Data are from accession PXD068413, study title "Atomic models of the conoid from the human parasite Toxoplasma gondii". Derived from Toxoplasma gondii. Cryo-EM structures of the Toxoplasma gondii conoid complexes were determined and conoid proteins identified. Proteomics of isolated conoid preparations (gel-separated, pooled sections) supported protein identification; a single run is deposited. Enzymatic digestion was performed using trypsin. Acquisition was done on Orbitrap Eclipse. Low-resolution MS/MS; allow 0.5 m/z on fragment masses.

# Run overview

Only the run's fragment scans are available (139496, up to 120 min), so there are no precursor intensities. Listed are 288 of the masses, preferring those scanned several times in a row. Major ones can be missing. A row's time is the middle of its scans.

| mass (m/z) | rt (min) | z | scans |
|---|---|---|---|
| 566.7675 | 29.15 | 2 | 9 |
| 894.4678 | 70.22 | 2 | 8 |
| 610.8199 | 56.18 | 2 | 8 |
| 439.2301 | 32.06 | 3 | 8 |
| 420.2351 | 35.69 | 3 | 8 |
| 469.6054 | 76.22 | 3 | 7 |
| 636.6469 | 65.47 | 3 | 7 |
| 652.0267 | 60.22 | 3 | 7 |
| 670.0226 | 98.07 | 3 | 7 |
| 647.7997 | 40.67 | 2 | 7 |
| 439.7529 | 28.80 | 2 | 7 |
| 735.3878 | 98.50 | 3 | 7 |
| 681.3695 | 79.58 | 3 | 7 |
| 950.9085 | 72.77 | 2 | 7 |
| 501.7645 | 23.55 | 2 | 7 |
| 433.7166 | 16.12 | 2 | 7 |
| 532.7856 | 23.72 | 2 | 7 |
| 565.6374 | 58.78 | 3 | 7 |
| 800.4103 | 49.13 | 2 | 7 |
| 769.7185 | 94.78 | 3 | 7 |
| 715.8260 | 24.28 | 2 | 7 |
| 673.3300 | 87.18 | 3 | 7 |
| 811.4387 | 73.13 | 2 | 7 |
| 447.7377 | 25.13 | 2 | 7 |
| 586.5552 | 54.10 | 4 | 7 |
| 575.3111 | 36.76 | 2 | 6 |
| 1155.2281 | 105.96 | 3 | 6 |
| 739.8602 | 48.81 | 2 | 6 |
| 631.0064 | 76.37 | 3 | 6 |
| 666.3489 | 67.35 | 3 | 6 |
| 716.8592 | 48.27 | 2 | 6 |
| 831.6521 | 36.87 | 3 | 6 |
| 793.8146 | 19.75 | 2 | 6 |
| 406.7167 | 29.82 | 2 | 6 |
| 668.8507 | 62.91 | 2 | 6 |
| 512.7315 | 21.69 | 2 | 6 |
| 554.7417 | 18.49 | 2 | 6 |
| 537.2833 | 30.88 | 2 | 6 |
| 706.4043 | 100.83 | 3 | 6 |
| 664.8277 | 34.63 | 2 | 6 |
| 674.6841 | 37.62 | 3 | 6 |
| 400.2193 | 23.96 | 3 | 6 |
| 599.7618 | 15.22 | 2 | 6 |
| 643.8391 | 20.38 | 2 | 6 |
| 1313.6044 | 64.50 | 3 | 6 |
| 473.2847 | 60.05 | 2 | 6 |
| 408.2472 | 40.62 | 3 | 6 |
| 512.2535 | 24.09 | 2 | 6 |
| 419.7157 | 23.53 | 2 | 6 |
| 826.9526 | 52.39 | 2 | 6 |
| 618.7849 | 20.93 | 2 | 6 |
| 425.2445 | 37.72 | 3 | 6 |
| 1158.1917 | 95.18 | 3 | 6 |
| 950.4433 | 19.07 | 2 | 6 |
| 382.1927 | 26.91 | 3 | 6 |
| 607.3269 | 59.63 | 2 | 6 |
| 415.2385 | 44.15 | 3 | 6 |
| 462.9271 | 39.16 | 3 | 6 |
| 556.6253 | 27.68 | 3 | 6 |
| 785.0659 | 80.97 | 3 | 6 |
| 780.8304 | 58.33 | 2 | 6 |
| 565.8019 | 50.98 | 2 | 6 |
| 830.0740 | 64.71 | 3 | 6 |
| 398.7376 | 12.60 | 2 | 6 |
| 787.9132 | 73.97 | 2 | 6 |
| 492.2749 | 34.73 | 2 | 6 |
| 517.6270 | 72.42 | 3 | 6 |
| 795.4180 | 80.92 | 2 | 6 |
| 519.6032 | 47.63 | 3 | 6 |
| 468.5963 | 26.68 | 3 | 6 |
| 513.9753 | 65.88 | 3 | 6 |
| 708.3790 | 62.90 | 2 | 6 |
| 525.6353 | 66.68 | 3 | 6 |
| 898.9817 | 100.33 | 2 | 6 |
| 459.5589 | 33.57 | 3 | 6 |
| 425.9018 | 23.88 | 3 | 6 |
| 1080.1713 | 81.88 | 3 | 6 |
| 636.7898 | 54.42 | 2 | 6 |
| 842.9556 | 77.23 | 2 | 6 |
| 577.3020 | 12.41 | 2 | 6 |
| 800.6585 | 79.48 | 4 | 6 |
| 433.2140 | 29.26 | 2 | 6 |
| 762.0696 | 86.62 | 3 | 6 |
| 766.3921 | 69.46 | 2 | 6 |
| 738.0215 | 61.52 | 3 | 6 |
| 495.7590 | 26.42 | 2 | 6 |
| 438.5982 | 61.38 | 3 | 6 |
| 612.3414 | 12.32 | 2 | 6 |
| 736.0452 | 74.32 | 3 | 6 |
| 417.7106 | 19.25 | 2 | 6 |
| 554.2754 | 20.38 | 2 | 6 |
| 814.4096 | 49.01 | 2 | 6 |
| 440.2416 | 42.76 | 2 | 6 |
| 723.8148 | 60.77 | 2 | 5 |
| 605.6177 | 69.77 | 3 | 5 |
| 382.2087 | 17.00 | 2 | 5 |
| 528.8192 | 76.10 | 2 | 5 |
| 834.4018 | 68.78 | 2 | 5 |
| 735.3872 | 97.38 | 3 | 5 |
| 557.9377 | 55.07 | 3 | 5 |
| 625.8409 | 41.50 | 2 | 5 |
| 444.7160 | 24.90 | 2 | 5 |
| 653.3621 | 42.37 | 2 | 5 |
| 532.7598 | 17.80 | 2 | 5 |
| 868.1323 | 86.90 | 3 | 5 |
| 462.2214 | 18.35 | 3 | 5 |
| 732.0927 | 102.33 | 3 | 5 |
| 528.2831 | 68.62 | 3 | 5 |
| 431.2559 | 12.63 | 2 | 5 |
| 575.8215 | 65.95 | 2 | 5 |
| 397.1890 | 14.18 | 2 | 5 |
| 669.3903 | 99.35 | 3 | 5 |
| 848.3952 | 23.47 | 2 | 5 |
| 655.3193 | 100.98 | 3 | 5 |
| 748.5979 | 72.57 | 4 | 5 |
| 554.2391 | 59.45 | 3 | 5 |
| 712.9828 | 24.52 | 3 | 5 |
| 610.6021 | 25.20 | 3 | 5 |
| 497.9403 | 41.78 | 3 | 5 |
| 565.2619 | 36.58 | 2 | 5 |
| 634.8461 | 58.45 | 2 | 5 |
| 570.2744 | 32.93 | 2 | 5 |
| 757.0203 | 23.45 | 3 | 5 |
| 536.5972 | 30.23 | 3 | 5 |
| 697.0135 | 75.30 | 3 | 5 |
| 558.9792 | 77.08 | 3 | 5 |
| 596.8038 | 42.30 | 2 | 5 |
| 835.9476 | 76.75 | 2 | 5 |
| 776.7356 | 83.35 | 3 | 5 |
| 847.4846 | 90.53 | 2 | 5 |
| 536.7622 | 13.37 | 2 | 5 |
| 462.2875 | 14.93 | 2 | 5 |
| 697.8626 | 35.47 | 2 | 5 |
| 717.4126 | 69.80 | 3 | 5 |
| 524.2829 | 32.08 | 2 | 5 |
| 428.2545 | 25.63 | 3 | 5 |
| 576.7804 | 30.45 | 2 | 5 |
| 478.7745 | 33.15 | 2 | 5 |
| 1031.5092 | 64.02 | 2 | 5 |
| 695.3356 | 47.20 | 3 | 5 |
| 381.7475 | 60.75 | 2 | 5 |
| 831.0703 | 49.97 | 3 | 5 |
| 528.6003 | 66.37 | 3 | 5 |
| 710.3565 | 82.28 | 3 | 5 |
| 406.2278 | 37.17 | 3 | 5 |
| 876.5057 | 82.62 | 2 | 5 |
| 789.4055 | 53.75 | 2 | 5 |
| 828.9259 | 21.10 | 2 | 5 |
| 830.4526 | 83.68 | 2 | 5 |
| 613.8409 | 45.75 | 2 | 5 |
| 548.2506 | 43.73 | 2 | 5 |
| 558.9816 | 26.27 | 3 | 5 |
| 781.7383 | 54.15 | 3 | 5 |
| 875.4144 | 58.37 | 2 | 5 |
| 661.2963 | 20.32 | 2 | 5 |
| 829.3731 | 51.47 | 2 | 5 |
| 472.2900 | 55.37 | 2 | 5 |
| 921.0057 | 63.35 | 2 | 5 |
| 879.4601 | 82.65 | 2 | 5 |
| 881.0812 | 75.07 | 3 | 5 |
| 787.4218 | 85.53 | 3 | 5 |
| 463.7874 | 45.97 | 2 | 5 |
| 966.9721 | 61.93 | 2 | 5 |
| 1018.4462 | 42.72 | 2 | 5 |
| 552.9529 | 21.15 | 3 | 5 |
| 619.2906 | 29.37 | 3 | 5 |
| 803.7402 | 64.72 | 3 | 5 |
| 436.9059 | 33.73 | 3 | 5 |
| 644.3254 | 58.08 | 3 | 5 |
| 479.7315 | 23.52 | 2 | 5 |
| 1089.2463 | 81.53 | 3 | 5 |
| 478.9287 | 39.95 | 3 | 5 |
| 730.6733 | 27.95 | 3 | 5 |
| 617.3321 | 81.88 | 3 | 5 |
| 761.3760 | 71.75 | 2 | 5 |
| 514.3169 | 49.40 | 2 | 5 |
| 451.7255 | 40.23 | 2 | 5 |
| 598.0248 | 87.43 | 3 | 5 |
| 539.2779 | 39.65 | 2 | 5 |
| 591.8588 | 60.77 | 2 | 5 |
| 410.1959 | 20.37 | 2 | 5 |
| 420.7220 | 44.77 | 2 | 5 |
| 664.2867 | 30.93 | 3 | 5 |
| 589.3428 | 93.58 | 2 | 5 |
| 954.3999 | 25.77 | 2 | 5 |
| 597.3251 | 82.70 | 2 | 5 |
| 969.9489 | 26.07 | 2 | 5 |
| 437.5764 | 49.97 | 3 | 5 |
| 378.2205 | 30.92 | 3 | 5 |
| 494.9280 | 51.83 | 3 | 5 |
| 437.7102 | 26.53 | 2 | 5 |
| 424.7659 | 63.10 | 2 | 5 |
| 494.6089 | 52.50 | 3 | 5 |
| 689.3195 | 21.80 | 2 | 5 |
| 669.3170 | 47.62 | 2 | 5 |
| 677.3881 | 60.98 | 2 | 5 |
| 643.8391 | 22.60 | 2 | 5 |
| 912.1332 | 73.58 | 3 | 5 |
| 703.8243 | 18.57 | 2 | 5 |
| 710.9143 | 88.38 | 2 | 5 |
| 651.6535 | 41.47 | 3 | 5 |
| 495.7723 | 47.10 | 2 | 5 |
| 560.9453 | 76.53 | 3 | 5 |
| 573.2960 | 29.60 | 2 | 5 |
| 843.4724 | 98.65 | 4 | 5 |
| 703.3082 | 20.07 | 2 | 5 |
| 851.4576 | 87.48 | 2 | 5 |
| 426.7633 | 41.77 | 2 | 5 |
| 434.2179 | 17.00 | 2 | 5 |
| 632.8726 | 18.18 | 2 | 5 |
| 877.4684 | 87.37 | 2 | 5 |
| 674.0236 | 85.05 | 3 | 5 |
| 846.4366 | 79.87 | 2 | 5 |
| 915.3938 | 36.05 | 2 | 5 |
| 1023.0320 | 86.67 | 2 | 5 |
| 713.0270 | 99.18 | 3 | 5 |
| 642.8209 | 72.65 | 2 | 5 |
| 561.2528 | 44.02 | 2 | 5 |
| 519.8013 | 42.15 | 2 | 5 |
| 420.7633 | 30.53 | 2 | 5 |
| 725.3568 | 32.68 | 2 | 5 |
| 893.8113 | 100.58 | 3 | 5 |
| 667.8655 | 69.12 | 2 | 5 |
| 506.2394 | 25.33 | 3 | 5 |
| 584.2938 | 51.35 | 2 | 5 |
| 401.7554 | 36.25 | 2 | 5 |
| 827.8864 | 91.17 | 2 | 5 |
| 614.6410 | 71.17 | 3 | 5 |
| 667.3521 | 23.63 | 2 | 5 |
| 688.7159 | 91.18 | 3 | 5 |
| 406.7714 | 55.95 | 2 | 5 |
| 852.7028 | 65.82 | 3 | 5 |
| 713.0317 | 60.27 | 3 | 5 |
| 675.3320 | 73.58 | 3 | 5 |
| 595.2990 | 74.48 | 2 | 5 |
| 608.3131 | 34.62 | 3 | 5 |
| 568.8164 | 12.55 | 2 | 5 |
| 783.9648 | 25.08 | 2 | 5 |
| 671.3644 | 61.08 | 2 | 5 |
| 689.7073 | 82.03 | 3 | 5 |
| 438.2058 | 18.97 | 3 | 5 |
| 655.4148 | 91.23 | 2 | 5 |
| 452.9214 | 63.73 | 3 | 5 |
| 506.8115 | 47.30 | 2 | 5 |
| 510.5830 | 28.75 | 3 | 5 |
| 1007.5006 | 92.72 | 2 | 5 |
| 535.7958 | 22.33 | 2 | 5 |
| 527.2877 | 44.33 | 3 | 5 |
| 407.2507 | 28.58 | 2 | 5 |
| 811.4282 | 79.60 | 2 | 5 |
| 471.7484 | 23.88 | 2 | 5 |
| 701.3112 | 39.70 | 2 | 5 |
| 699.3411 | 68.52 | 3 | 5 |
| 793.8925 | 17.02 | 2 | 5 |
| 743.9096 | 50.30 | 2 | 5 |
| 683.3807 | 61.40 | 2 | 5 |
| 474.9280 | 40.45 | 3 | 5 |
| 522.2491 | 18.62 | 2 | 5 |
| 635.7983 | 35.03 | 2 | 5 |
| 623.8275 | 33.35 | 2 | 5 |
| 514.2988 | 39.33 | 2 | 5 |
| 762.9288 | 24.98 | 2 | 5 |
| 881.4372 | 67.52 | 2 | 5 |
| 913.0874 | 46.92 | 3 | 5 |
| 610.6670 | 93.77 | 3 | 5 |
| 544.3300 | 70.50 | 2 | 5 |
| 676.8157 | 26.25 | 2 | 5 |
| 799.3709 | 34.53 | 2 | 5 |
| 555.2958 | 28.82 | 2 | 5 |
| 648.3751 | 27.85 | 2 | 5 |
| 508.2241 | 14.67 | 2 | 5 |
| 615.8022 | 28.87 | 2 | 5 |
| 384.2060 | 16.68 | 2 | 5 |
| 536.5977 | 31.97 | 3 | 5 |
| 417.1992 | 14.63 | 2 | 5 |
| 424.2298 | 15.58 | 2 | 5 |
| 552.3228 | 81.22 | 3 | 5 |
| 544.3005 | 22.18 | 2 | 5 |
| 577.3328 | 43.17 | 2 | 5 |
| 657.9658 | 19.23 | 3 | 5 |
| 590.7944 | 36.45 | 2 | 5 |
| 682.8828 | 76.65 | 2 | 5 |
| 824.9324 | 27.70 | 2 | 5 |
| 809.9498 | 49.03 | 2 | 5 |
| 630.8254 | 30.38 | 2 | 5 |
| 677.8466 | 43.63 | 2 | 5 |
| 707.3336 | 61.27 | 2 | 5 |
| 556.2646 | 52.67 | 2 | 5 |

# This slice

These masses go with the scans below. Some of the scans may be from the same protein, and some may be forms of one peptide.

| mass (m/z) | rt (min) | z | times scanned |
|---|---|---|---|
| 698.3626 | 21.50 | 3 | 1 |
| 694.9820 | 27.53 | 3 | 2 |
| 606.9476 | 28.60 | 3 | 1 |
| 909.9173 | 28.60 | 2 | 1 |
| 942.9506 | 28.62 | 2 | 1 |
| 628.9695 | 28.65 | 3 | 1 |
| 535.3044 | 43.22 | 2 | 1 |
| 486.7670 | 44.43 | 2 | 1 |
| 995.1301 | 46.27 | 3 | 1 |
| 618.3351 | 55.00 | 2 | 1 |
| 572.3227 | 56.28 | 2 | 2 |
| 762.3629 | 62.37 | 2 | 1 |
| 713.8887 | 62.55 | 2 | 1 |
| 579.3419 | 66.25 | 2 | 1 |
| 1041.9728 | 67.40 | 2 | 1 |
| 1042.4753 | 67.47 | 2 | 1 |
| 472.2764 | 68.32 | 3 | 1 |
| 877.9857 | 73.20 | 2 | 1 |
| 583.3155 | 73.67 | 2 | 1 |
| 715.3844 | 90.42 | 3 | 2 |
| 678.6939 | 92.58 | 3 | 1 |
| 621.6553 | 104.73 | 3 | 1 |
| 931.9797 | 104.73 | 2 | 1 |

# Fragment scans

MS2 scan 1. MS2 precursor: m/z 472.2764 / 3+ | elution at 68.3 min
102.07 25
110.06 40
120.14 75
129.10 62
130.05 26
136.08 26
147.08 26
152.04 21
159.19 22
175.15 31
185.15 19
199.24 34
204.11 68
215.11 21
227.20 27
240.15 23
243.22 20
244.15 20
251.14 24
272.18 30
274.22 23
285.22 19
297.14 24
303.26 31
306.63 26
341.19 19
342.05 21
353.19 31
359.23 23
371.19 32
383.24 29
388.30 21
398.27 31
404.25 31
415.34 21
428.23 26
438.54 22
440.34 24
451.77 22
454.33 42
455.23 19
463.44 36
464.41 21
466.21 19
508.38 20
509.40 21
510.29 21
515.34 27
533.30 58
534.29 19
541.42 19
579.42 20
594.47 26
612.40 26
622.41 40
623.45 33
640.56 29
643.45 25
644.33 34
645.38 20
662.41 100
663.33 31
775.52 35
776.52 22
Peak assignments:
* 147.08 = y(1)
* 204.11 = y(2)
* 303.26 = y(3)
* 404.25 = y(4)
* 533.30 = y(5)
* 662.41 = y(6)
* 775.52 = y(7)
* 388.30 = y(7)++
* 579.42 = y(11)++
* 643.45 = y(12)++
* 371.19 = b(3)
* 541.42 = b(5)
* 129.10 = y(1)-H2O
* 285.22 = y(3)-H2O
* 515.34 = y(5)-H2O
* 240.15 = b(2)-H2O
* 102.07 = a(1)
* 534.29 = y(5) isotope
* 663.33 = y(6) isotope
* 776.52 = y(7) isotope
Match: EKLLGVLEETVGK
Posterior probability: 99%
From: Cyclic nucleotide-binding domain-containing protein (TGME49_295850, A0A125YQM1)

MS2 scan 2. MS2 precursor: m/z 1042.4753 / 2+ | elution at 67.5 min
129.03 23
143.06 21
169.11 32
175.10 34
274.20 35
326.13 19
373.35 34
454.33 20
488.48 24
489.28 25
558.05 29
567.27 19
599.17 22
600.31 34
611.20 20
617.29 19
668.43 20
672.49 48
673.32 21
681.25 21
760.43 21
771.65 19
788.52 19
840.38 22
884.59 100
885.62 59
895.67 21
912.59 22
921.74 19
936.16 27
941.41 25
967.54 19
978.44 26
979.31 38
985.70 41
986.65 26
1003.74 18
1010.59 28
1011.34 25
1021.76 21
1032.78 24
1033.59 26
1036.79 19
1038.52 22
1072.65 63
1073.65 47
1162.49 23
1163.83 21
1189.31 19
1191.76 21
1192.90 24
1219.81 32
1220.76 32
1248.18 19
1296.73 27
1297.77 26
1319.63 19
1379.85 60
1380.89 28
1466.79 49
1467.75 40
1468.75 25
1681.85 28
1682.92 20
Peak assignments:
* 175.10 = y(1)
* 373.35 = y(3)
* 488.48 = y(4)
* 672.49 = y(6)
* 884.59 = y(8)
* 985.70 = y(9)
* 1072.65 = y(10)
* 1219.81 = y(11)
* 1379.85 = y(12)
* 1466.79 = y(13)
* 1681.85 = y(15)
* 489.28 = b(5)
* 617.29 = b(6)
* 1011.34 = b(9)
* 1296.73 = b(12)
* 967.54 = y(9)-H2O
* 600.31 = b(6)-NH3
* 274.20 = b(3) or y(2)
* 673.32 = y(6) isotope
* 885.62 = y(8) isotope
* 986.65 = y(9) isotope
* 1073.65 = y(10) isotope
* 1297.77 = b(12) isotope
* 1380.89 = y(12) isotope
* 1467.75 = y(13) isotope
* 1682.92 = y(15) isotope
Match: SGEQSQSC[Carbamidomethyl]FSTPDALDVVR via the M+1 peak
Posterior probability: 99%
From: Cyclic nucleotide-binding domain-containing protein (TGME49_295850, A0A125YQM1)

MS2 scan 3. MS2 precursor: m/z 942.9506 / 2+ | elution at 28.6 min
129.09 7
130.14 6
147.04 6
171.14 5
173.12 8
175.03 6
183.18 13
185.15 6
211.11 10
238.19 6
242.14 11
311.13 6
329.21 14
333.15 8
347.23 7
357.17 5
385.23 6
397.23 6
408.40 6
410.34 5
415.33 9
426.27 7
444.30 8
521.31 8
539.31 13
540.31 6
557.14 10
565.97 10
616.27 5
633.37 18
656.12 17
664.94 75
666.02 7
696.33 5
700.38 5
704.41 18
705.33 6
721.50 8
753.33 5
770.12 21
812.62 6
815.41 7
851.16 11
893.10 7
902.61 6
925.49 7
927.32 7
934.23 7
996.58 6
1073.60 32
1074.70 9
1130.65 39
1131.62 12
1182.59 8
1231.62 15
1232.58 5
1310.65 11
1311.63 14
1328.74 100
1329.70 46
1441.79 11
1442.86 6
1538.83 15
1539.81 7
Peak assignments:
* 333.15 = y(3)
* 633.37 = y(6)
* 704.41 = y(7)
* 1073.60 = y(11)
* 1130.65 = y(12)
* 565.97 = y(12)++
* 1231.62 = y(13)
* 1328.74 = y(14)
* 664.94 = y(14)++
* 1441.79 = y(15)
* 721.50 = y(15)++
* 1538.83 = y(16)
* 770.12 = y(16)++
* 173.12 = b(2)
* 347.23 = b(4)
* 812.62 = b(9)
* 129.09 = y(1)-H2O
* 815.41 = y(8)-NH3
* 902.61 = y(9)-NH3
* 1310.65 = y(14)-H2O
* 1311.63 = y(14)-NH3
* 656.12 = y(14)-H2O++
* 242.14 = b(3)-H2O
* 329.21 = b(4)-H2O
* 426.27 = b(5)-H2O
* 539.31 = b(6)-H2O
* 934.23 = p-H2O++
* 705.33 = y(7) isotope
* 1074.70 = y(11) isotope
* 1131.62 = y(12) isotope
* 1232.58 = y(13) isotope
* 1329.70 = y(14) isotope
* 1442.86 = y(15) isotope
* 1539.81 = y(16) isotope
Match: ATSSPLPTGPGSQAGNEGEK
Posterior probability: 99%
From: Cyclic nucleotide-binding domain-containing protein (TGME49_295850, A0A125YQM1)

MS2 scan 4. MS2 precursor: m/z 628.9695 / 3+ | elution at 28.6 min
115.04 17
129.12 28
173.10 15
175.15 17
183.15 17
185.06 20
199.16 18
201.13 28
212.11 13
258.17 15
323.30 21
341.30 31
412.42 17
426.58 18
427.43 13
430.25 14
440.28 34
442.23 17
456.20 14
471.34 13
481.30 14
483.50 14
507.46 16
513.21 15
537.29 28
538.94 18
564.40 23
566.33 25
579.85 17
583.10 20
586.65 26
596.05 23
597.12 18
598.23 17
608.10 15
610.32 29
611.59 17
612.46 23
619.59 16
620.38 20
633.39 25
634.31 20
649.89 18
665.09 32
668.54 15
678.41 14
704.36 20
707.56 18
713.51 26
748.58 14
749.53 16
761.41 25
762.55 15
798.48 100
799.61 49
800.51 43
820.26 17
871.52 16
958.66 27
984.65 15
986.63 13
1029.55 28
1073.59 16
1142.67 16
The same neutral mass as scan 3, in a different charge state and at about the same time. Recurring here: that scan's b(2), y(6), y(7), y(11) and y(14)++.
Peak assignments:
* 633.39 = y(6)
* 704.36 = y(7)
* 1073.59 = y(11)
* 537.29 = y(11)++
* 665.09 = y(14)++
* 173.10 = b(2)
* 129.12 = y(1)-H2O
* 258.17 = y(2)-H2O
Match: ATSSPLPTGPGSQAGNEGEK
Posterior probability: 90%
From: Cyclic nucleotide-binding domain-containing protein (TGME49_295850, A0A125YQM1)

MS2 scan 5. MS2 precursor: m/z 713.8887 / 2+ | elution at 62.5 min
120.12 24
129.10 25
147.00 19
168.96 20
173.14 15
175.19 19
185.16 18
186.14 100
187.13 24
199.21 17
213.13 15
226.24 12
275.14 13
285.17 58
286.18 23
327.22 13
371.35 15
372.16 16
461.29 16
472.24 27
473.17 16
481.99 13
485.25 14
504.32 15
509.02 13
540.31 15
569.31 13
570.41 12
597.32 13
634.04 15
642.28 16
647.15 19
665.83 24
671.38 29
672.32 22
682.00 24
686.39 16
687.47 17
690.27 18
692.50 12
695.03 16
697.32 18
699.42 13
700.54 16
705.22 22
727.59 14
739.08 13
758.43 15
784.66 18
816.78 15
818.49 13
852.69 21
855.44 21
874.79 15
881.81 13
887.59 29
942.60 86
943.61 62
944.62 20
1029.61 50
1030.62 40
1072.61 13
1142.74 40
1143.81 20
Peak assignments:
* 275.14 = y(2)
* 461.29 = y(3)
* 671.38 = y(5)
* 758.43 = y(6)
* 942.60 = y(8)
* 1029.61 = y(9)
* 1142.74 = y(10)
* 186.14 = b(2)
* 285.17 = b(3)
* 485.25 = b(5)
* 129.10 = y(1)-H2O
* 705.22 = p-H2O++
* 943.61 = y(8) isotope
* 1030.62 = y(9) isotope
* 1143.81 = y(10) isotope
Match: ANVLSPSSPLWQK
Posterior probability: 99%
From: Cyclic nucleotide-binding domain-containing protein (TGME49_295850, A0A125YQM1)

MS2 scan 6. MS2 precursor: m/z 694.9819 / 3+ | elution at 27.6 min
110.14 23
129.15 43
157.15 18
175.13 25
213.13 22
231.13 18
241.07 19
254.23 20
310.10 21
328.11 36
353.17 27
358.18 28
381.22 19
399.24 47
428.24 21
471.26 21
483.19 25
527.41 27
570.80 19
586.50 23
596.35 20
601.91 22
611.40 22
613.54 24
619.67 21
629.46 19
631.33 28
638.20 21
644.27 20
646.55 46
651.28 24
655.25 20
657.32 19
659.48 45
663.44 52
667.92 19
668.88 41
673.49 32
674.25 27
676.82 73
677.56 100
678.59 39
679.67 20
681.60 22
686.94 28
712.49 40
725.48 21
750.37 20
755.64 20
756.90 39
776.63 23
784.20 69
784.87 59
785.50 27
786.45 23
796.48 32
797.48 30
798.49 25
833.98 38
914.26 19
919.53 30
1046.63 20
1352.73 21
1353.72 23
Peak assignments:
* 175.13 = y(1)
* 483.19 = y(4)
* 596.35 = y(5)
* 725.48 = y(6)
* 796.48 = y(7)
* 527.41 = y(9)++
* 381.22 = y(10)+++
* 1352.73 = y(12)
* 676.82 = y(12)++
* 712.49 = y(13)++
* 784.20 = y(15)++
* 833.98 = y(16)++
* 644.27 = b(13)++
* 667.92 = y(12)-H2O++
* 241.07 = b(2)-H2O
* 328.11 = b(3)-H2O
* 231.13 = a(2)
* 570.80 = y(10)++ or b(12)-H2O++
* 110.14 = imm. H
* 1353.72 = y(12) isotope
Match: EESAVGSAPDSQEAELGNHR
Posterior probability: 99%
From: Cyclic nucleotide-binding domain-containing protein (TGME49_295850, A0A125YQM1)

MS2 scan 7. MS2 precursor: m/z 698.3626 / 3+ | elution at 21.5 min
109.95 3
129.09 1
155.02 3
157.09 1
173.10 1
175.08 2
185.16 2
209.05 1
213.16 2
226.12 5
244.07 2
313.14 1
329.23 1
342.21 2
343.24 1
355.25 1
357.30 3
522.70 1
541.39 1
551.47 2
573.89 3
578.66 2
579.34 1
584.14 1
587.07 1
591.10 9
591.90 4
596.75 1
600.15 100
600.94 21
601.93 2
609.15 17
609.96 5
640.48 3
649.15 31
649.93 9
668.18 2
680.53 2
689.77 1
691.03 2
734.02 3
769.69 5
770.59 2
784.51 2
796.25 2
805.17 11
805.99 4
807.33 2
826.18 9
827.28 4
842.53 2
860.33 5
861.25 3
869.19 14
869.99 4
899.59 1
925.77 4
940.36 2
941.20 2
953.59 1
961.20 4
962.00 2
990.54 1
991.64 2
Peak assignments:
* 640.48 = y(6)
* 734.02 = y(14)++
* 769.69 = y(15)++
* 805.17 = y(16)++
* 869.19 = y(17)++
* 925.77 = y(18)++
* 961.20 = y(19)++
* 244.07 = b(3)
* 357.30 = b(4)
* 155.02 = b(2)-H2O
* 226.12 = b(3)-H2O
* 609.15 = b(7)-H2O
* 109.95 = imm. H
* 609.96 = b(7)-H2O isotope
Match: ATAIQAASQRPVDSGVGEAHK
Posterior probability: 99%
From: Cyclic nucleotide-binding domain-containing protein (TGME49_295850, A0A125YQM1)

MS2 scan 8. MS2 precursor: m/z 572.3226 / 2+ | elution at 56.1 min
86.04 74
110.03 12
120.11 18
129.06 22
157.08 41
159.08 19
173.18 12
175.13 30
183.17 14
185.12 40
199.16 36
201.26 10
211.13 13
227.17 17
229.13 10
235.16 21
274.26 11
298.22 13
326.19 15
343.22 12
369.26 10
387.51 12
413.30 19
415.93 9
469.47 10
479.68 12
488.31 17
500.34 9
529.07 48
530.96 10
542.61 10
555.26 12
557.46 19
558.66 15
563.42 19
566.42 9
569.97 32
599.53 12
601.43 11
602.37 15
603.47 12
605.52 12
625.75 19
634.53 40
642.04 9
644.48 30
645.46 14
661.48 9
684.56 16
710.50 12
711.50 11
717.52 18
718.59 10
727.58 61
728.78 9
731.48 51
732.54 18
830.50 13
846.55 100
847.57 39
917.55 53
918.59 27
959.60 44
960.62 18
Peak assignments:
* 175.13 = y(1)
* 274.26 = y(2)
* 557.46 = y(5)
* 644.48 = y(6)
* 731.48 = y(7)
* 846.55 = y(8)
* 959.60 = y(9)
* 529.07 = y(10)++
* 185.12 = b(2)
* 298.22 = b(3)
* 413.30 = b(4)
* 369.26 = y(3)-H2O
* 157.08 = a(2) or y(1)-H2O
* 500.34 = b(5) or y(4)
* 563.42 = p-H2O++
* 86.04 = imm. L/I
* 645.46 = y(6) isotope
* 732.54 = y(7) isotope
* 847.57 = y(8) isotope
* 960.62 = y(9) isotope
Match: SPLDSSGLIVR
Posterior probability: 99%
From: Cyclic nucleotide-binding domain-containing protein (TGME49_295850, A0A125YQM1)

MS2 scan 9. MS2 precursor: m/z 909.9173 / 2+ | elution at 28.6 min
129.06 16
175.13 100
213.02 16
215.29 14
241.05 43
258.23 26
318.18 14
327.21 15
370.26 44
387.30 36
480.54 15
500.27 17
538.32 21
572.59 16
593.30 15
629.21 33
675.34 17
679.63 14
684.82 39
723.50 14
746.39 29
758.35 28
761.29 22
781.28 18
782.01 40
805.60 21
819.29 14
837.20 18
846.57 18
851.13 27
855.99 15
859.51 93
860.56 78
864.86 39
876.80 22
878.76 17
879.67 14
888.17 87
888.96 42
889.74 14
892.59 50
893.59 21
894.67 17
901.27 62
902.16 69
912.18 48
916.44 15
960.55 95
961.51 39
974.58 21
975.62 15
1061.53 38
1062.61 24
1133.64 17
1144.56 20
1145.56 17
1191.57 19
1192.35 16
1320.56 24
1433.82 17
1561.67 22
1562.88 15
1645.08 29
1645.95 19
Peak assignments:
* 175.13 = y(1)
* 387.30 = y(3)
* 675.34 = y(5)
* 746.39 = y(6)
* 859.51 = y(7)
* 974.58 = y(8)
* 1061.53 = y(9)
* 1561.67 = y(13)
* 258.23 = b(2)
* 500.27 = b(4)
* 629.21 = b(5)
* 758.35 = b(6)
* 960.55 = b(8)
* 1144.56 = b(10)
* 370.26 = y(3)-NH3
* 901.27 = p-H2O++
* 961.51 = b(8) isotope
* 975.62 = y(8) isotope
* 1062.61 = y(9) isotope
* 1145.56 = b(10) isotope
Match: TRLEEESDLAC[Carbamidomethyl]QPDR
Posterior probability: 99%
From: Cyclic nucleotide-binding domain-containing protein (TGME49_295850, A0A125YQM1)

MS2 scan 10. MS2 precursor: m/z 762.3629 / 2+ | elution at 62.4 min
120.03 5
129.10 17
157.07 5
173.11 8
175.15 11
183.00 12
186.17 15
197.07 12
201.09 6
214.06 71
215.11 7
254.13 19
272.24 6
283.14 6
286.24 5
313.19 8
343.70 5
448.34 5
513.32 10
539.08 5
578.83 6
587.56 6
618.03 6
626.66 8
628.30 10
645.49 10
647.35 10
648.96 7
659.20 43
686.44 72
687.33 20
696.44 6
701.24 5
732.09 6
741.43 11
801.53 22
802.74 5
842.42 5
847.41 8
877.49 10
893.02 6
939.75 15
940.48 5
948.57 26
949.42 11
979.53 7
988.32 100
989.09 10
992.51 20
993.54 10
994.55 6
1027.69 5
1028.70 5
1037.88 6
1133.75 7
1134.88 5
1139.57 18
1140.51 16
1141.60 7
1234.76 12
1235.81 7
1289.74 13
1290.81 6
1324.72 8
Peak assignments:
* 175.15 = y(1)
* 448.34 = y(3)
* 992.51 = y(8)
* 1139.57 = y(9)
* 201.09 = b(2)
* 272.24 = b(3)
* 254.13 = b(3)-H2O
* 173.11 = a(2)
* 647.35 = y(5) or b(6)
* 877.49 = y(7) or b(8)
* 120.03 = imm. F
* 993.54 = y(8) isotope
* 1140.51 = y(9) isotope
Match: VTALFDDDQALC[Carbamidomethyl]R
Posterior probability: 99%
From: Cyclic nucleotide-binding domain-containing protein (TGME49_295850, A0A125YQM1)

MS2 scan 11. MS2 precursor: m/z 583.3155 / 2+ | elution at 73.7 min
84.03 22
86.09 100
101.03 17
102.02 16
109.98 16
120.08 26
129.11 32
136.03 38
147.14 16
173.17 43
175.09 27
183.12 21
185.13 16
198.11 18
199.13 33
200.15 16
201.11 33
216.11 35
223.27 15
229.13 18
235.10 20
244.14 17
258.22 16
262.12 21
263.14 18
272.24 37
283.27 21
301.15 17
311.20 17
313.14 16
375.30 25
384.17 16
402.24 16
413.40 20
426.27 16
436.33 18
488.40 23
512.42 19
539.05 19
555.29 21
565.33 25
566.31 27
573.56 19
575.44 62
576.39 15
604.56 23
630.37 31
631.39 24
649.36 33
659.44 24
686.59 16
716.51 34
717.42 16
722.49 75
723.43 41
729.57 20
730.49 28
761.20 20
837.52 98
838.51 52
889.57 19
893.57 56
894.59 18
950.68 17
Peak assignments:
* 175.09 = y(1)
* 262.12 = y(2)
* 375.30 = y(3)
* 488.40 = y(4)
* 575.44 = y(5)
* 722.49 = y(6)
* 837.52 = y(7)
* 950.68 = y(8)
* 129.11 = b(2)
* 216.11 = b(3)
* 198.11 = b(3)-H2O
* 311.20 = b(4)-H2O
* 426.27 = b(5)-H2O
* 301.15 = a(4)
* 86.09 = imm. L/I
* 120.08 = imm. F
* 576.39 = y(5) isotope
* 723.43 = y(6) isotope
* 838.51 = y(7) isotope
Match: AGSLDFSILSR
Posterior probability: 99%
From: Cyclic nucleotide-binding domain-containing protein (TGME49_295850, A0A125YQM1)

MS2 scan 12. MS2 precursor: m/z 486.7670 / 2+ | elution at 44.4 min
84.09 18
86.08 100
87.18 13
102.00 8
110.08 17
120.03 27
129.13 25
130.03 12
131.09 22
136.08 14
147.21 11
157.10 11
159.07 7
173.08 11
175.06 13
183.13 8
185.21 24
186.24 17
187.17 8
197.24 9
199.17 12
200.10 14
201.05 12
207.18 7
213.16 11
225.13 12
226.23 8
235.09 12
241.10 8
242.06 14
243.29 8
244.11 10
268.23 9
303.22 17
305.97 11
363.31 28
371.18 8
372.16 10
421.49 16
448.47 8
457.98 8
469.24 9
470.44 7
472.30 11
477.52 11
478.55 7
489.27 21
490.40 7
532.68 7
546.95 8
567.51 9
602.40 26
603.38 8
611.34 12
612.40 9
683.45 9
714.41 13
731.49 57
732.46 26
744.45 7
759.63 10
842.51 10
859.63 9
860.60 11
Peak assignments:
* 175.06 = y(1)
* 303.22 = y(3)
* 489.27 = y(4)
* 602.40 = y(5)
* 731.49 = y(6)
* 859.63 = y(7)
* 242.06 = b(2)
* 371.18 = b(3)
* 157.10 = y(1)-H2O
* 472.30 = y(4)-NH3
* 714.41 = y(6)-NH3
* 225.13 = b(2)-NH3
* 159.07 = imm. W
* 490.40 = y(4) isotope
* 603.38 = y(5) isotope
* 732.46 = y(6) isotope
Match: LQELWAGR
Posterior probability: 95%
From: Cyclic nucleotide-binding domain-containing protein (TGME49_295850, A0A125YQM1)

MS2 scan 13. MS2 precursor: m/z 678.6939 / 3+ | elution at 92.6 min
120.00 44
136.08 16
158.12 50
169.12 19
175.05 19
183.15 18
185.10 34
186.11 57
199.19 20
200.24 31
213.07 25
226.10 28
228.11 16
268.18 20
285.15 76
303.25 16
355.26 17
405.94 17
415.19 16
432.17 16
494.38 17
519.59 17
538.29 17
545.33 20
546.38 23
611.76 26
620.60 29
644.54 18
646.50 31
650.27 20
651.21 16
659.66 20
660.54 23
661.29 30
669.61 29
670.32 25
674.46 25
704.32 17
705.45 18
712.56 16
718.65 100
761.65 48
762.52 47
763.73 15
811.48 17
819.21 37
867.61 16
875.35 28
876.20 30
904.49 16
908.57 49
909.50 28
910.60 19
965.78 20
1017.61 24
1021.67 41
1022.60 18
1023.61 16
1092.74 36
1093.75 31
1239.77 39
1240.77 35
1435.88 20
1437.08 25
Peak assignments:
* 303.25 = y(2)
* 646.50 = y(5)
* 761.65 = y(6)
* 908.57 = y(7)
* 1021.67 = y(8)
* 1092.74 = y(9)
* 1239.77 = y(10)
* 620.60 = y(10)++
* 670.32 = y(11)++
* 1435.88 = y(12)
* 718.65 = y(12)++
* 819.21 = y(14)++
* 186.11 = b(2)
* 285.15 = b(3)
* 169.12 = b(2)-NH3
* 268.18 = b(3)-NH3
* 494.38 = b(5)-H2O
* 158.12 = a(2)
* 909.50 = y(7) isotope
* 1022.60 = y(8) isotope
* 1093.75 = y(9) isotope
* 1240.77 = y(10) isotope
Match: NAVLNSPVFALFDVDEKR
Posterior probability: 99%
From: Cyclic nucleotide-binding domain-containing protein (TGME49_295850, A0A125YQM1)

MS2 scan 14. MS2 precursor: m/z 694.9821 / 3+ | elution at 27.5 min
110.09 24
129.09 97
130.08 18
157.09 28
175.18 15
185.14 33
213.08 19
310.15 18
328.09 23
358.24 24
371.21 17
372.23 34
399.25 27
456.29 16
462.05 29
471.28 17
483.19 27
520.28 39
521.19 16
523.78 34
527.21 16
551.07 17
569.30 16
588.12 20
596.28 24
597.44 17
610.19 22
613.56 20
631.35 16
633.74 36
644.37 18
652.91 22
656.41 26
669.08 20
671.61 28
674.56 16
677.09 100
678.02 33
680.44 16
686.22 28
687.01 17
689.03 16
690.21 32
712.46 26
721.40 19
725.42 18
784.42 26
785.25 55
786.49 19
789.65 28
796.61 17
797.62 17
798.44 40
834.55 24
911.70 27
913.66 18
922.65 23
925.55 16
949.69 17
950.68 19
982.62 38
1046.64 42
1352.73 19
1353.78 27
Same precursor as scan 6 and at about the same time. Shared peaks include scan 6's y(5), y(6), y(7), y(9)++, y(12), y(12)++, y(13)++ and y(15)++.
Peak assignments:
* 175.18 = y(1)
* 483.19 = y(4)
* 596.28 = y(5)
* 725.42 = y(6)
* 796.61 = y(7)
* 925.55 = y(8)
* 527.21 = y(9)++
* 1352.73 = y(12)
* 677.09 = y(12)++
* 712.46 = y(13)++
* 784.42 = y(15)++
* 644.37 = b(13)++
* 328.09 = b(3)-H2O
* 689.03 = p-H2O+++
* 110.09 = imm. H
Match: EESAVGSAPDSQEAELGNHR
Posterior probability: 99%
From: Cyclic nucleotide-binding domain-containing protein (TGME49_295850, A0A125YQM1)

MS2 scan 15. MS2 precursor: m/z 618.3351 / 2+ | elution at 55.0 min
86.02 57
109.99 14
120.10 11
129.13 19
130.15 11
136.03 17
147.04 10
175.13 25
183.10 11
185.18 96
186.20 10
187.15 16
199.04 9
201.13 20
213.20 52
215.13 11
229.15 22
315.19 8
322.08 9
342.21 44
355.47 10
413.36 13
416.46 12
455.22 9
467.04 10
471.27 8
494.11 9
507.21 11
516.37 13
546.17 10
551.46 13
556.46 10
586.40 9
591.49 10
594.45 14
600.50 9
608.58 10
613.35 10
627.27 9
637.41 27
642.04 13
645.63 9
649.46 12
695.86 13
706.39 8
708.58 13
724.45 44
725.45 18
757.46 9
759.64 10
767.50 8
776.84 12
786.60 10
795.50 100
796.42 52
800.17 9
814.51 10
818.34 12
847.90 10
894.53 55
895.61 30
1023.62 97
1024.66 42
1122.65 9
Peak assignments:
* 175.13 = y(1)
* 637.41 = y(5)
* 724.45 = y(6)
* 795.50 = y(7)
* 894.53 = y(8)
* 1023.62 = y(9)
* 1122.65 = y(10)
* 213.20 = b(2)
* 342.21 = b(3)
* 706.39 = y(6)-H2O
* 185.18 = a(2)
* 413.36 = a(4)
* 120.10 = imm. F
* 725.45 = y(6) isotope
* 796.42 = y(7) isotope
* 895.61 = y(8) isotope
* 1024.66 = y(9) isotope
Match: LVEVASSEVFR
Posterior probability: 99%
From: Cyclic nucleotide-binding domain-containing protein (TGME49_295850, A0A125YQM1)

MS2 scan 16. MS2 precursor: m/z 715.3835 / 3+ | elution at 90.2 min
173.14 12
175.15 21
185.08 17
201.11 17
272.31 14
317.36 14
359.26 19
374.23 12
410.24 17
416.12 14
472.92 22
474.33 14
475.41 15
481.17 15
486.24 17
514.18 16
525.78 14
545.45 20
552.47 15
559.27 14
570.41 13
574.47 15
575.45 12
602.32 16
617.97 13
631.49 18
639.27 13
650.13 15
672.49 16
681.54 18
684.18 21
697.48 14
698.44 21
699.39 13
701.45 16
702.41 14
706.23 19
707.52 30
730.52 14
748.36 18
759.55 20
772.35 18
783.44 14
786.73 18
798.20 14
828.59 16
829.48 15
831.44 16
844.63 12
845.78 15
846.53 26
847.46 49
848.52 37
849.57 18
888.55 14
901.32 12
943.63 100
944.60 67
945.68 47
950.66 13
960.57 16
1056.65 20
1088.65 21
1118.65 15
Peak assignments:
* 175.15 = y(1)
* 272.31 = y(2)
* 631.49 = y(5)
* 759.55 = y(7)
* 846.53 = y(8)
* 943.63 = y(9)
* 1056.65 = y(10)
* 514.18 = b(5)
* 748.36 = b(7)
* 847.46 = b(8)
* 1088.65 = b(10)
* 650.13 = b(12)++
* 828.59 = y(8)-H2O
* 486.24 = a(5)
* 960.57 = b(9) or y(18)++
* 944.60 = y(9) isotope
Match: HSAM[Oxidation]AFSVLQIPSGAFVLPR
Posterior probability: 99%
From: Cyclic nucleotide-binding domain-containing protein (TGME49_295850, A0A125YQM1)

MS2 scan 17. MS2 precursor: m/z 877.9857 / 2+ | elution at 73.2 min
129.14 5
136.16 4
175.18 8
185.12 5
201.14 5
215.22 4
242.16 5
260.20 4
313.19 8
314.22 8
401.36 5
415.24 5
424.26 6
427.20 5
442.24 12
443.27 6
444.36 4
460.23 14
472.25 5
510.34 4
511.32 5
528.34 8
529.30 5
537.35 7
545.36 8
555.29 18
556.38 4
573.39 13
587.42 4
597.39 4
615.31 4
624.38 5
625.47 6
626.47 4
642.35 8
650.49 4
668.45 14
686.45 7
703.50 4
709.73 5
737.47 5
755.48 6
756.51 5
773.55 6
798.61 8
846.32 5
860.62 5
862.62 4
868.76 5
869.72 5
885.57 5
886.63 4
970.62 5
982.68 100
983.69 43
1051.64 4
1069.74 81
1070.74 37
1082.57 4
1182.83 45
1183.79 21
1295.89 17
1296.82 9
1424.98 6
Peak assignments:
* 175.18 = y(1)
* 401.36 = y(3)
* 587.42 = y(5)
* 798.61 = y(7)
* 885.57 = y(8)
* 982.68 = y(9)
* 1069.74 = y(10)
* 1182.83 = y(11)
* 1295.89 = y(12)
* 1424.98 = y(13)
* 260.20 = b(3)
* 460.23 = b(5)
* 573.39 = b(6)
* 686.45 = b(7)
* 773.55 = b(8)
* 1051.64 = y(10)-H2O
* 242.16 = b(3)-H2O
* 313.19 = b(4)-H2O
* 314.22 = b(4)-NH3
* 442.24 = b(5)-H2O
* 555.29 = b(6)-H2O
* 668.45 = b(7)-H2O
* 755.48 = b(8)-H2O
* 545.36 = a(6)
* 983.69 = y(9) isotope
* 1070.74 = y(10) isotope
* 1183.79 = y(11) isotope
* 1296.82 = y(12) isotope
Match: TGTAELLSPSPNSVLIR
Posterior probability: 99%
From: Cyclic nucleotide-binding domain-containing protein (TGME49_295850, A0A125YQM1)

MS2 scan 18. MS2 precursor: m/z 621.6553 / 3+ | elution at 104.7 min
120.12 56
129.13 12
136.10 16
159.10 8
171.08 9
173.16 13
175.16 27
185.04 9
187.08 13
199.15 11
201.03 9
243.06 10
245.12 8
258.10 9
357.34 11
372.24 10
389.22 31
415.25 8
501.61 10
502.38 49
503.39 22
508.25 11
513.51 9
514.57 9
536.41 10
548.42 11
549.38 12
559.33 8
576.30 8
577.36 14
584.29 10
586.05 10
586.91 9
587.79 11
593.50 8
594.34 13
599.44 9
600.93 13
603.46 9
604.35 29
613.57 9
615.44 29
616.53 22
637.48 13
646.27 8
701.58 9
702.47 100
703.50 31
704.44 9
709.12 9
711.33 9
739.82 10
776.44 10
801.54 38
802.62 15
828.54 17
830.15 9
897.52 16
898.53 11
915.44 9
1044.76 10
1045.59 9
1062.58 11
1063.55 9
Peak assignments:
* 175.16 = y(1)
* 389.22 = y(3)
* 502.38 = y(4)
* 615.44 = y(5)
* 702.47 = y(6)
* 801.54 = y(7)
* 171.08 = b(2)
* 584.29 = b(6)
* 915.44 = b(9)
* 1062.58 = b(10)
* 372.24 = y(3)-NH3
* 357.34 = b(4) or b(7)++
* 120.12 = imm. F
* 503.39 = y(4) isotope
* 703.50 = y(6) isotope
* 802.62 = y(7) isotope
* 1063.55 = b(10) isotope
Match: VAGENLEDSFVSLLVDR
Posterior probability: 99%
From: Cyclic nucleotide-binding domain-containing protein (TGME49_295850, A0A125YQM1)

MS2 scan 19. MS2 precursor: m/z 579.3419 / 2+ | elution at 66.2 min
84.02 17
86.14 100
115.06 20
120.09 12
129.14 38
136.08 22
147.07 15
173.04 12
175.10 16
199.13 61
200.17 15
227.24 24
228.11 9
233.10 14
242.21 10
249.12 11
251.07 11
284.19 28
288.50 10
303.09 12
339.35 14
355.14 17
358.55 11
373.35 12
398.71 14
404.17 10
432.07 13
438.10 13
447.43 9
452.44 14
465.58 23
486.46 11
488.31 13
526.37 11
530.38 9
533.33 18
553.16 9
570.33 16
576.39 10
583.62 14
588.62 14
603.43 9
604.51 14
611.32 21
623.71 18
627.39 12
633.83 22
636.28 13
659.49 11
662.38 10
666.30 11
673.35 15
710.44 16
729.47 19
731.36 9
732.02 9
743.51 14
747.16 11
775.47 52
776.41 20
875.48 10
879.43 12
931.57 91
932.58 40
Relative to scan 1, this peptide measures about 257.14 Da lighter. Recurring here: scan 1's y(1), y(4), y(5), y(6) and y(7). Moved by the same mass: that scan's b(5) to 284.19 (b(3) here).
Peak assignments:
* 147.07 = y(1)
* 404.17 = y(4)
* 533.33 = y(5)
* 662.38 = y(6)
* 775.47 = y(7)
* 931.57 = y(9)
* 227.24 = b(2)
* 284.19 = b(3)
* 129.14 = y(1)-H2O
* 199.13 = a(2)
* 570.33 = p-H2O++
* 776.41 = y(7) isotope
* 932.58 = y(9) isotope
Match: LLGVLEETVGK
Posterior probability: 99%
From: Cyclic nucleotide-binding domain-containing protein (TGME49_295850, A0A125YQM1)

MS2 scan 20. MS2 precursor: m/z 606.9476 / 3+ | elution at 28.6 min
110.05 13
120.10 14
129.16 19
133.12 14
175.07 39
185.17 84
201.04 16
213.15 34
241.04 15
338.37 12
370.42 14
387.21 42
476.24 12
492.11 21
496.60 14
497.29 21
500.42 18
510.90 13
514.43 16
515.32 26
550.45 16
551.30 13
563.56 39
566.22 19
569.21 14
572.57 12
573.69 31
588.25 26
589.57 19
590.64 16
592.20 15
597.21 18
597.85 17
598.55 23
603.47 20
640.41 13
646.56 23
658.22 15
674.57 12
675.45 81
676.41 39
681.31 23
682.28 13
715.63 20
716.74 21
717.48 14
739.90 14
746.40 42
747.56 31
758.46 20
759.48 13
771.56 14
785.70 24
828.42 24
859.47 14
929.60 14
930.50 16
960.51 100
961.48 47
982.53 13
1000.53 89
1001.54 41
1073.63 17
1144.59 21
Same neutral mass as scan 9, at another charge and at about the same time. Recurring here: that scan's b(4), b(6), b(8), b(10), y(1), y(3), y(5) and y(6).
Peak assignments:
* 175.07 = y(1)
* 387.21 = y(3)
* 515.32 = y(4)
* 675.45 = y(5)
* 338.37 = y(5)++
* 746.40 = y(6)
* 573.69 = y(14)+++
* 500.42 = b(4)
* 758.46 = b(6)
* 960.51 = b(8)
* 1073.63 = b(9)
* 1144.59 = b(10)
* 497.29 = y(4)-H2O
* 859.47 = y(7) or y(14)++
* 676.41 = y(5) isotope
* 961.48 = b(8) isotope
Match: TRLEEESDLAC[Carbamidomethyl]QPDR
Posterior probability: 99%
From: Cyclic nucleotide-binding domain-containing protein (TGME49_295850, A0A125YQM1)

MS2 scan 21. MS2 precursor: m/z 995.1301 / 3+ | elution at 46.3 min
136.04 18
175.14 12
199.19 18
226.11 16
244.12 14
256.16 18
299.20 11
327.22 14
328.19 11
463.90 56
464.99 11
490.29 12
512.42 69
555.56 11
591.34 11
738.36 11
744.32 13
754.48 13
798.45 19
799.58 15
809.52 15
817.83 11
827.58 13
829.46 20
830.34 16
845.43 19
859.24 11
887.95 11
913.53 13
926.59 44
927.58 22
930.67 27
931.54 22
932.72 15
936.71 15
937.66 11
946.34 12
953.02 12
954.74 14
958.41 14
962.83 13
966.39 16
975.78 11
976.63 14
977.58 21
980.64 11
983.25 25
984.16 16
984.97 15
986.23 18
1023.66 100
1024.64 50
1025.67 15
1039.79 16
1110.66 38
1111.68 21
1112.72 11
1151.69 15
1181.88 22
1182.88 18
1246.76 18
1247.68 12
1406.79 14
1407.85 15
Peak assignments:
* 175.14 = y(1)
* 829.46 = y(7)
* 926.59 = y(8)
* 463.90 = y(8)++
* 1023.66 = y(9)
* 512.42 = y(9)++
* 1110.66 = y(10)
* 591.34 = y(11)++
* 744.32 = b(7)
* 845.43 = b(8)
* 980.64 = b(18)++
* 490.29 = y(4) or b(5)-H2O
* 136.04 = imm. Y
* 927.58 = y(8) isotope
* 1024.64 = y(9) isotope
* 1111.68 = y(10) isotope
Match: DGYTAVHTPETEEDQQASPPPNQTTLR via the M+1 peak
Posterior probability: 90%
From: Cyclic nucleotide-binding domain-containing protein (TGME49_295850, A0A125YQM1)

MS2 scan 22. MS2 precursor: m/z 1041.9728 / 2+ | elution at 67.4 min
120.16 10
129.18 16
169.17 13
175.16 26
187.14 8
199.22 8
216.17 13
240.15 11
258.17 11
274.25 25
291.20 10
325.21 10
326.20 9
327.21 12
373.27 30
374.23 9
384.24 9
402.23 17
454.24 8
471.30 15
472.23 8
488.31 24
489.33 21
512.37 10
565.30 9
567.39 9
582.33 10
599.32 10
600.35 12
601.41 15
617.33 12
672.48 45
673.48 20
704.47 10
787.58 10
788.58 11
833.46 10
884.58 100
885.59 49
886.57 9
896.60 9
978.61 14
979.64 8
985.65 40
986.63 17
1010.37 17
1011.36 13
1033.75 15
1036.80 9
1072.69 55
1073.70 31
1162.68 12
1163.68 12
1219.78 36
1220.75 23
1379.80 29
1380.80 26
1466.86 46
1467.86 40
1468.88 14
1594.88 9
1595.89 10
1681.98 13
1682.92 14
Peak assignments:
* 175.16 = y(1)
* 373.27 = y(3)
* 488.31 = y(4)
* 601.41 = y(5)
* 672.48 = y(6)
* 787.58 = y(7)
* 884.58 = y(8)
* 985.65 = y(9)
* 1072.69 = y(10)
* 1219.78 = y(11)
* 1379.80 = y(12)
* 1466.86 = y(13)
* 1594.88 = y(14)
* 1681.98 = y(15)
* 402.23 = b(4)
* 489.33 = b(5)
* 617.33 = b(6)
* 704.47 = b(7)
* 1595.89 = b(15)
* 384.24 = b(4)-H2O
* 599.32 = b(6)-H2O
* 600.35 = b(6)-NH3
* 274.25 = y(2) or b(3)
* 471.30 = b(5)-H2O or y(4)-NH3
* 120.16 = imm. F
* 673.48 = y(6) isotope
* 885.59 = y(8) isotope
* 986.63 = y(9) isotope
* 1073.70 = y(10) isotope
* 1220.75 = y(11) isotope
* 1380.80 = y(12) isotope
* 1467.86 = y(13) isotope
* 1682.92 = y(15) isotope
Match: SGEQSQSC[Carbamidomethyl]FSTPDALDVVR
Posterior probability: 99%
From: Cyclic nucleotide-binding domain-containing protein (TGME49_295850, A0A125YQM1)

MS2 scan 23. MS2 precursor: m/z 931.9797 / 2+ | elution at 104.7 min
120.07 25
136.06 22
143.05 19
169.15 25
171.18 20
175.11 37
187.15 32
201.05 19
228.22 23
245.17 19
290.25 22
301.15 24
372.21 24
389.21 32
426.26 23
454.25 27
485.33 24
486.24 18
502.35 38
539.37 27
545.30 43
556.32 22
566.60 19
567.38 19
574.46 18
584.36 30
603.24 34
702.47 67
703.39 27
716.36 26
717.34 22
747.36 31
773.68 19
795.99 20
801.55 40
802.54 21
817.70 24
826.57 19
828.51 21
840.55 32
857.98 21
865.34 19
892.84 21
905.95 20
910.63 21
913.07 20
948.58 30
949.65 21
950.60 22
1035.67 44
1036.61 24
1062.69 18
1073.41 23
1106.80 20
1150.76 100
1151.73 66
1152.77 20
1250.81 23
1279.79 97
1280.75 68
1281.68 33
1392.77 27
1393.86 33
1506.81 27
The same neutral mass as scan 18, at another charge and at about the same time. Shared peaks include scan 18's b(2), b(6), y(1), y(3), y(4), y(6) and y(7).
Peak assignments:
* 175.11 = y(1)
* 290.25 = y(2)
* 389.21 = y(3)
* 502.35 = y(4)
* 702.47 = y(6)
* 801.55 = y(7)
* 948.58 = y(8)
* 1035.67 = y(9)
* 1150.76 = y(10)
* 1279.79 = y(11)
* 1392.77 = y(12)
* 1506.81 = y(13)
* 171.18 = b(2)
* 228.22 = b(3)
* 584.36 = b(6)
* 828.51 = b(8)
* 372.21 = y(3)-NH3
* 485.33 = y(4)-NH3
* 454.25 = b(5)-NH3
* 143.05 = a(2)
* 556.32 = a(6)
* 120.07 = imm. F
* 703.39 = y(6) isotope
* 802.54 = y(7) isotope
* 949.65 = y(8) isotope
* 1036.61 = y(9) isotope
* 1151.73 = y(10) isotope
* 1280.75 = y(11) isotope
Match: VAGENLEDSFVSLLVDR
Posterior probability: 99%
From: Cyclic nucleotide-binding domain-containing protein (TGME49_295850, A0A125YQM1)

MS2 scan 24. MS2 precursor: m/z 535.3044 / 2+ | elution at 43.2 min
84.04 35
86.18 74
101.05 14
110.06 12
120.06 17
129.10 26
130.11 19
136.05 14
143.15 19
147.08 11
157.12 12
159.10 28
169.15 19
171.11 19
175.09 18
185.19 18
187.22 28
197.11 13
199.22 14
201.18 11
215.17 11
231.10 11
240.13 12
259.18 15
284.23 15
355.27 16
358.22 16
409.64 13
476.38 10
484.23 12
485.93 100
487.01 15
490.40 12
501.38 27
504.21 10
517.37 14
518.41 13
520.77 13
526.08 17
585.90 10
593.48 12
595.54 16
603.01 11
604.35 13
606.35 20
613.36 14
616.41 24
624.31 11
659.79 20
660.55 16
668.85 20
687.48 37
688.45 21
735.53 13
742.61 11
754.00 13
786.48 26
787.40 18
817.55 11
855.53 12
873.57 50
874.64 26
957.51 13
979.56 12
Peak assignments:
* 175.09 = y(1)
* 501.38 = y(4)
* 616.41 = y(5)
* 687.48 = y(6)
* 786.48 = y(7)
* 873.57 = y(8)
* 485.93 = y(9)++
* 197.11 = b(2)
* 284.23 = b(3)
* 855.53 = y(8)-H2O
* 169.15 = a(2)
* 355.27 = a(4)
* 688.45 = y(6) isotope
* 874.64 = y(8) isotope
Match: VPSVADVVQR
Posterior probability: 99%
From: Cyclic nucleotide-binding domain-containing protein (TGME49_295850, A0A125YQM1)

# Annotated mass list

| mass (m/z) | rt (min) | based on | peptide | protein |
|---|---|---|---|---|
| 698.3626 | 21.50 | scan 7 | ATAIQAASQRPVDSGVGEAHK | Cyclic nucleotide-binding domain-containing protein (A0A125YQM1) |
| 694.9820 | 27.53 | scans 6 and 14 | EESAVGSAPDSQEAELGNHR | Cyclic nucleotide-binding domain-containing protein (A0A125YQM1) |
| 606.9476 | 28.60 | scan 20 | TRLEEESDLAC[Carbamidomethyl]QPDR | Cyclic nucleotide-binding domain-containing protein (A0A125YQM1) |
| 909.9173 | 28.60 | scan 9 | TRLEEESDLAC[Carbamidomethyl]QPDR | Cyclic nucleotide-binding domain-containing protein (A0A125YQM1) |
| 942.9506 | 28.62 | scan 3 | ATSSPLPTGPGSQAGNEGEK | Cyclic nucleotide-binding domain-containing protein (A0A125YQM1) |
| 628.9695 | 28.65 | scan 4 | ATSSPLPTGPGSQAGNEGEK | Cyclic nucleotide-binding domain-containing protein (A0A125YQM1) |
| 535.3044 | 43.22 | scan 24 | VPSVADVVQR | Cyclic nucleotide-binding domain-containing protein (A0A125YQM1) |
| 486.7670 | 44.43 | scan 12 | LQELWAGR | Cyclic nucleotide-binding domain-containing protein (A0A125YQM1) |
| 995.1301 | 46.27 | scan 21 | DGYTAVHTPETEEDQQASPPPNQTTLR via the M+1 peak | Cyclic nucleotide-binding domain-containing protein (A0A125YQM1) |
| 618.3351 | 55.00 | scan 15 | LVEVASSEVFR | Cyclic nucleotide-binding domain-containing protein (A0A125YQM1) |
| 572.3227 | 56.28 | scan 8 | SPLDSSGLIVR | Cyclic nucleotide-binding domain-containing protein (A0A125YQM1) |
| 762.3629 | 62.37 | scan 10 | VTALFDDDQALC[Carbamidomethyl]R | Cyclic nucleotide-binding domain-containing protein (A0A125YQM1) |
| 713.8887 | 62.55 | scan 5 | ANVLSPSSPLWQK | Cyclic nucleotide-binding domain-containing protein (A0A125YQM1) |
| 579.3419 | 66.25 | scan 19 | LLGVLEETVGK | Cyclic nucleotide-binding domain-containing protein (A0A125YQM1) |
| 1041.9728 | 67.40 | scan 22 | SGEQSQSC[Carbamidomethyl]FSTPDALDVVR | Cyclic nucleotide-binding domain-containing protein (A0A125YQM1) |
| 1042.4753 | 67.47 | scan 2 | SGEQSQSC[Carbamidomethyl]FSTPDALDVVR via the M+1 peak | Cyclic nucleotide-binding domain-containing protein (A0A125YQM1) |
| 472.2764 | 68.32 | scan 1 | EKLLGVLEETVGK | Cyclic nucleotide-binding domain-containing protein (A0A125YQM1) |
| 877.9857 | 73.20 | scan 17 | TGTAELLSPSPNSVLIR | Cyclic nucleotide-binding domain-containing protein (A0A125YQM1) |
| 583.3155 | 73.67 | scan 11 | AGSLDFSILSR | Cyclic nucleotide-binding domain-containing protein (A0A125YQM1) |
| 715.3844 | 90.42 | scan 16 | HSAM[Oxidation]AFSVLQIPSGAFVLPR | Cyclic nucleotide-binding domain-containing protein (A0A125YQM1) |
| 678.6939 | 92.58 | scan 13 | NAVLNSPVFALFDVDEKR | Cyclic nucleotide-binding domain-containing protein (A0A125YQM1) |
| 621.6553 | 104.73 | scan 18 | VAGENLEDSFVSLLVDR | Cyclic nucleotide-binding domain-containing protein (A0A125YQM1) |
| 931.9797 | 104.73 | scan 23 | VAGENLEDSFVSLLVDR | Cyclic nucleotide-binding domain-containing protein (A0A125YQM1) |

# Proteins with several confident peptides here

- Scans 1, 2, 3, 4, 5, 6, 7, 8, 9, 10, 11, 12, 13, 14, 15, 16, 17, 18, 19, 20, 21, 22, 23 and 24: 19 peptides of Cyclic nucleotide-binding domain-containing protein (TGME49_295850, A0A125YQM1). These scans cover residues 993-1000, 1007-1033, 1084-1094, 1113-1125, 1135-1149, 1196-1208, 1326-1336, 1340-1359, 1439-1459, 1525-1541, 1703-1721, 1857-1869, 2548-2574, 2681-2691, 2746-2763 and 2822-2861 of its 3062 residues.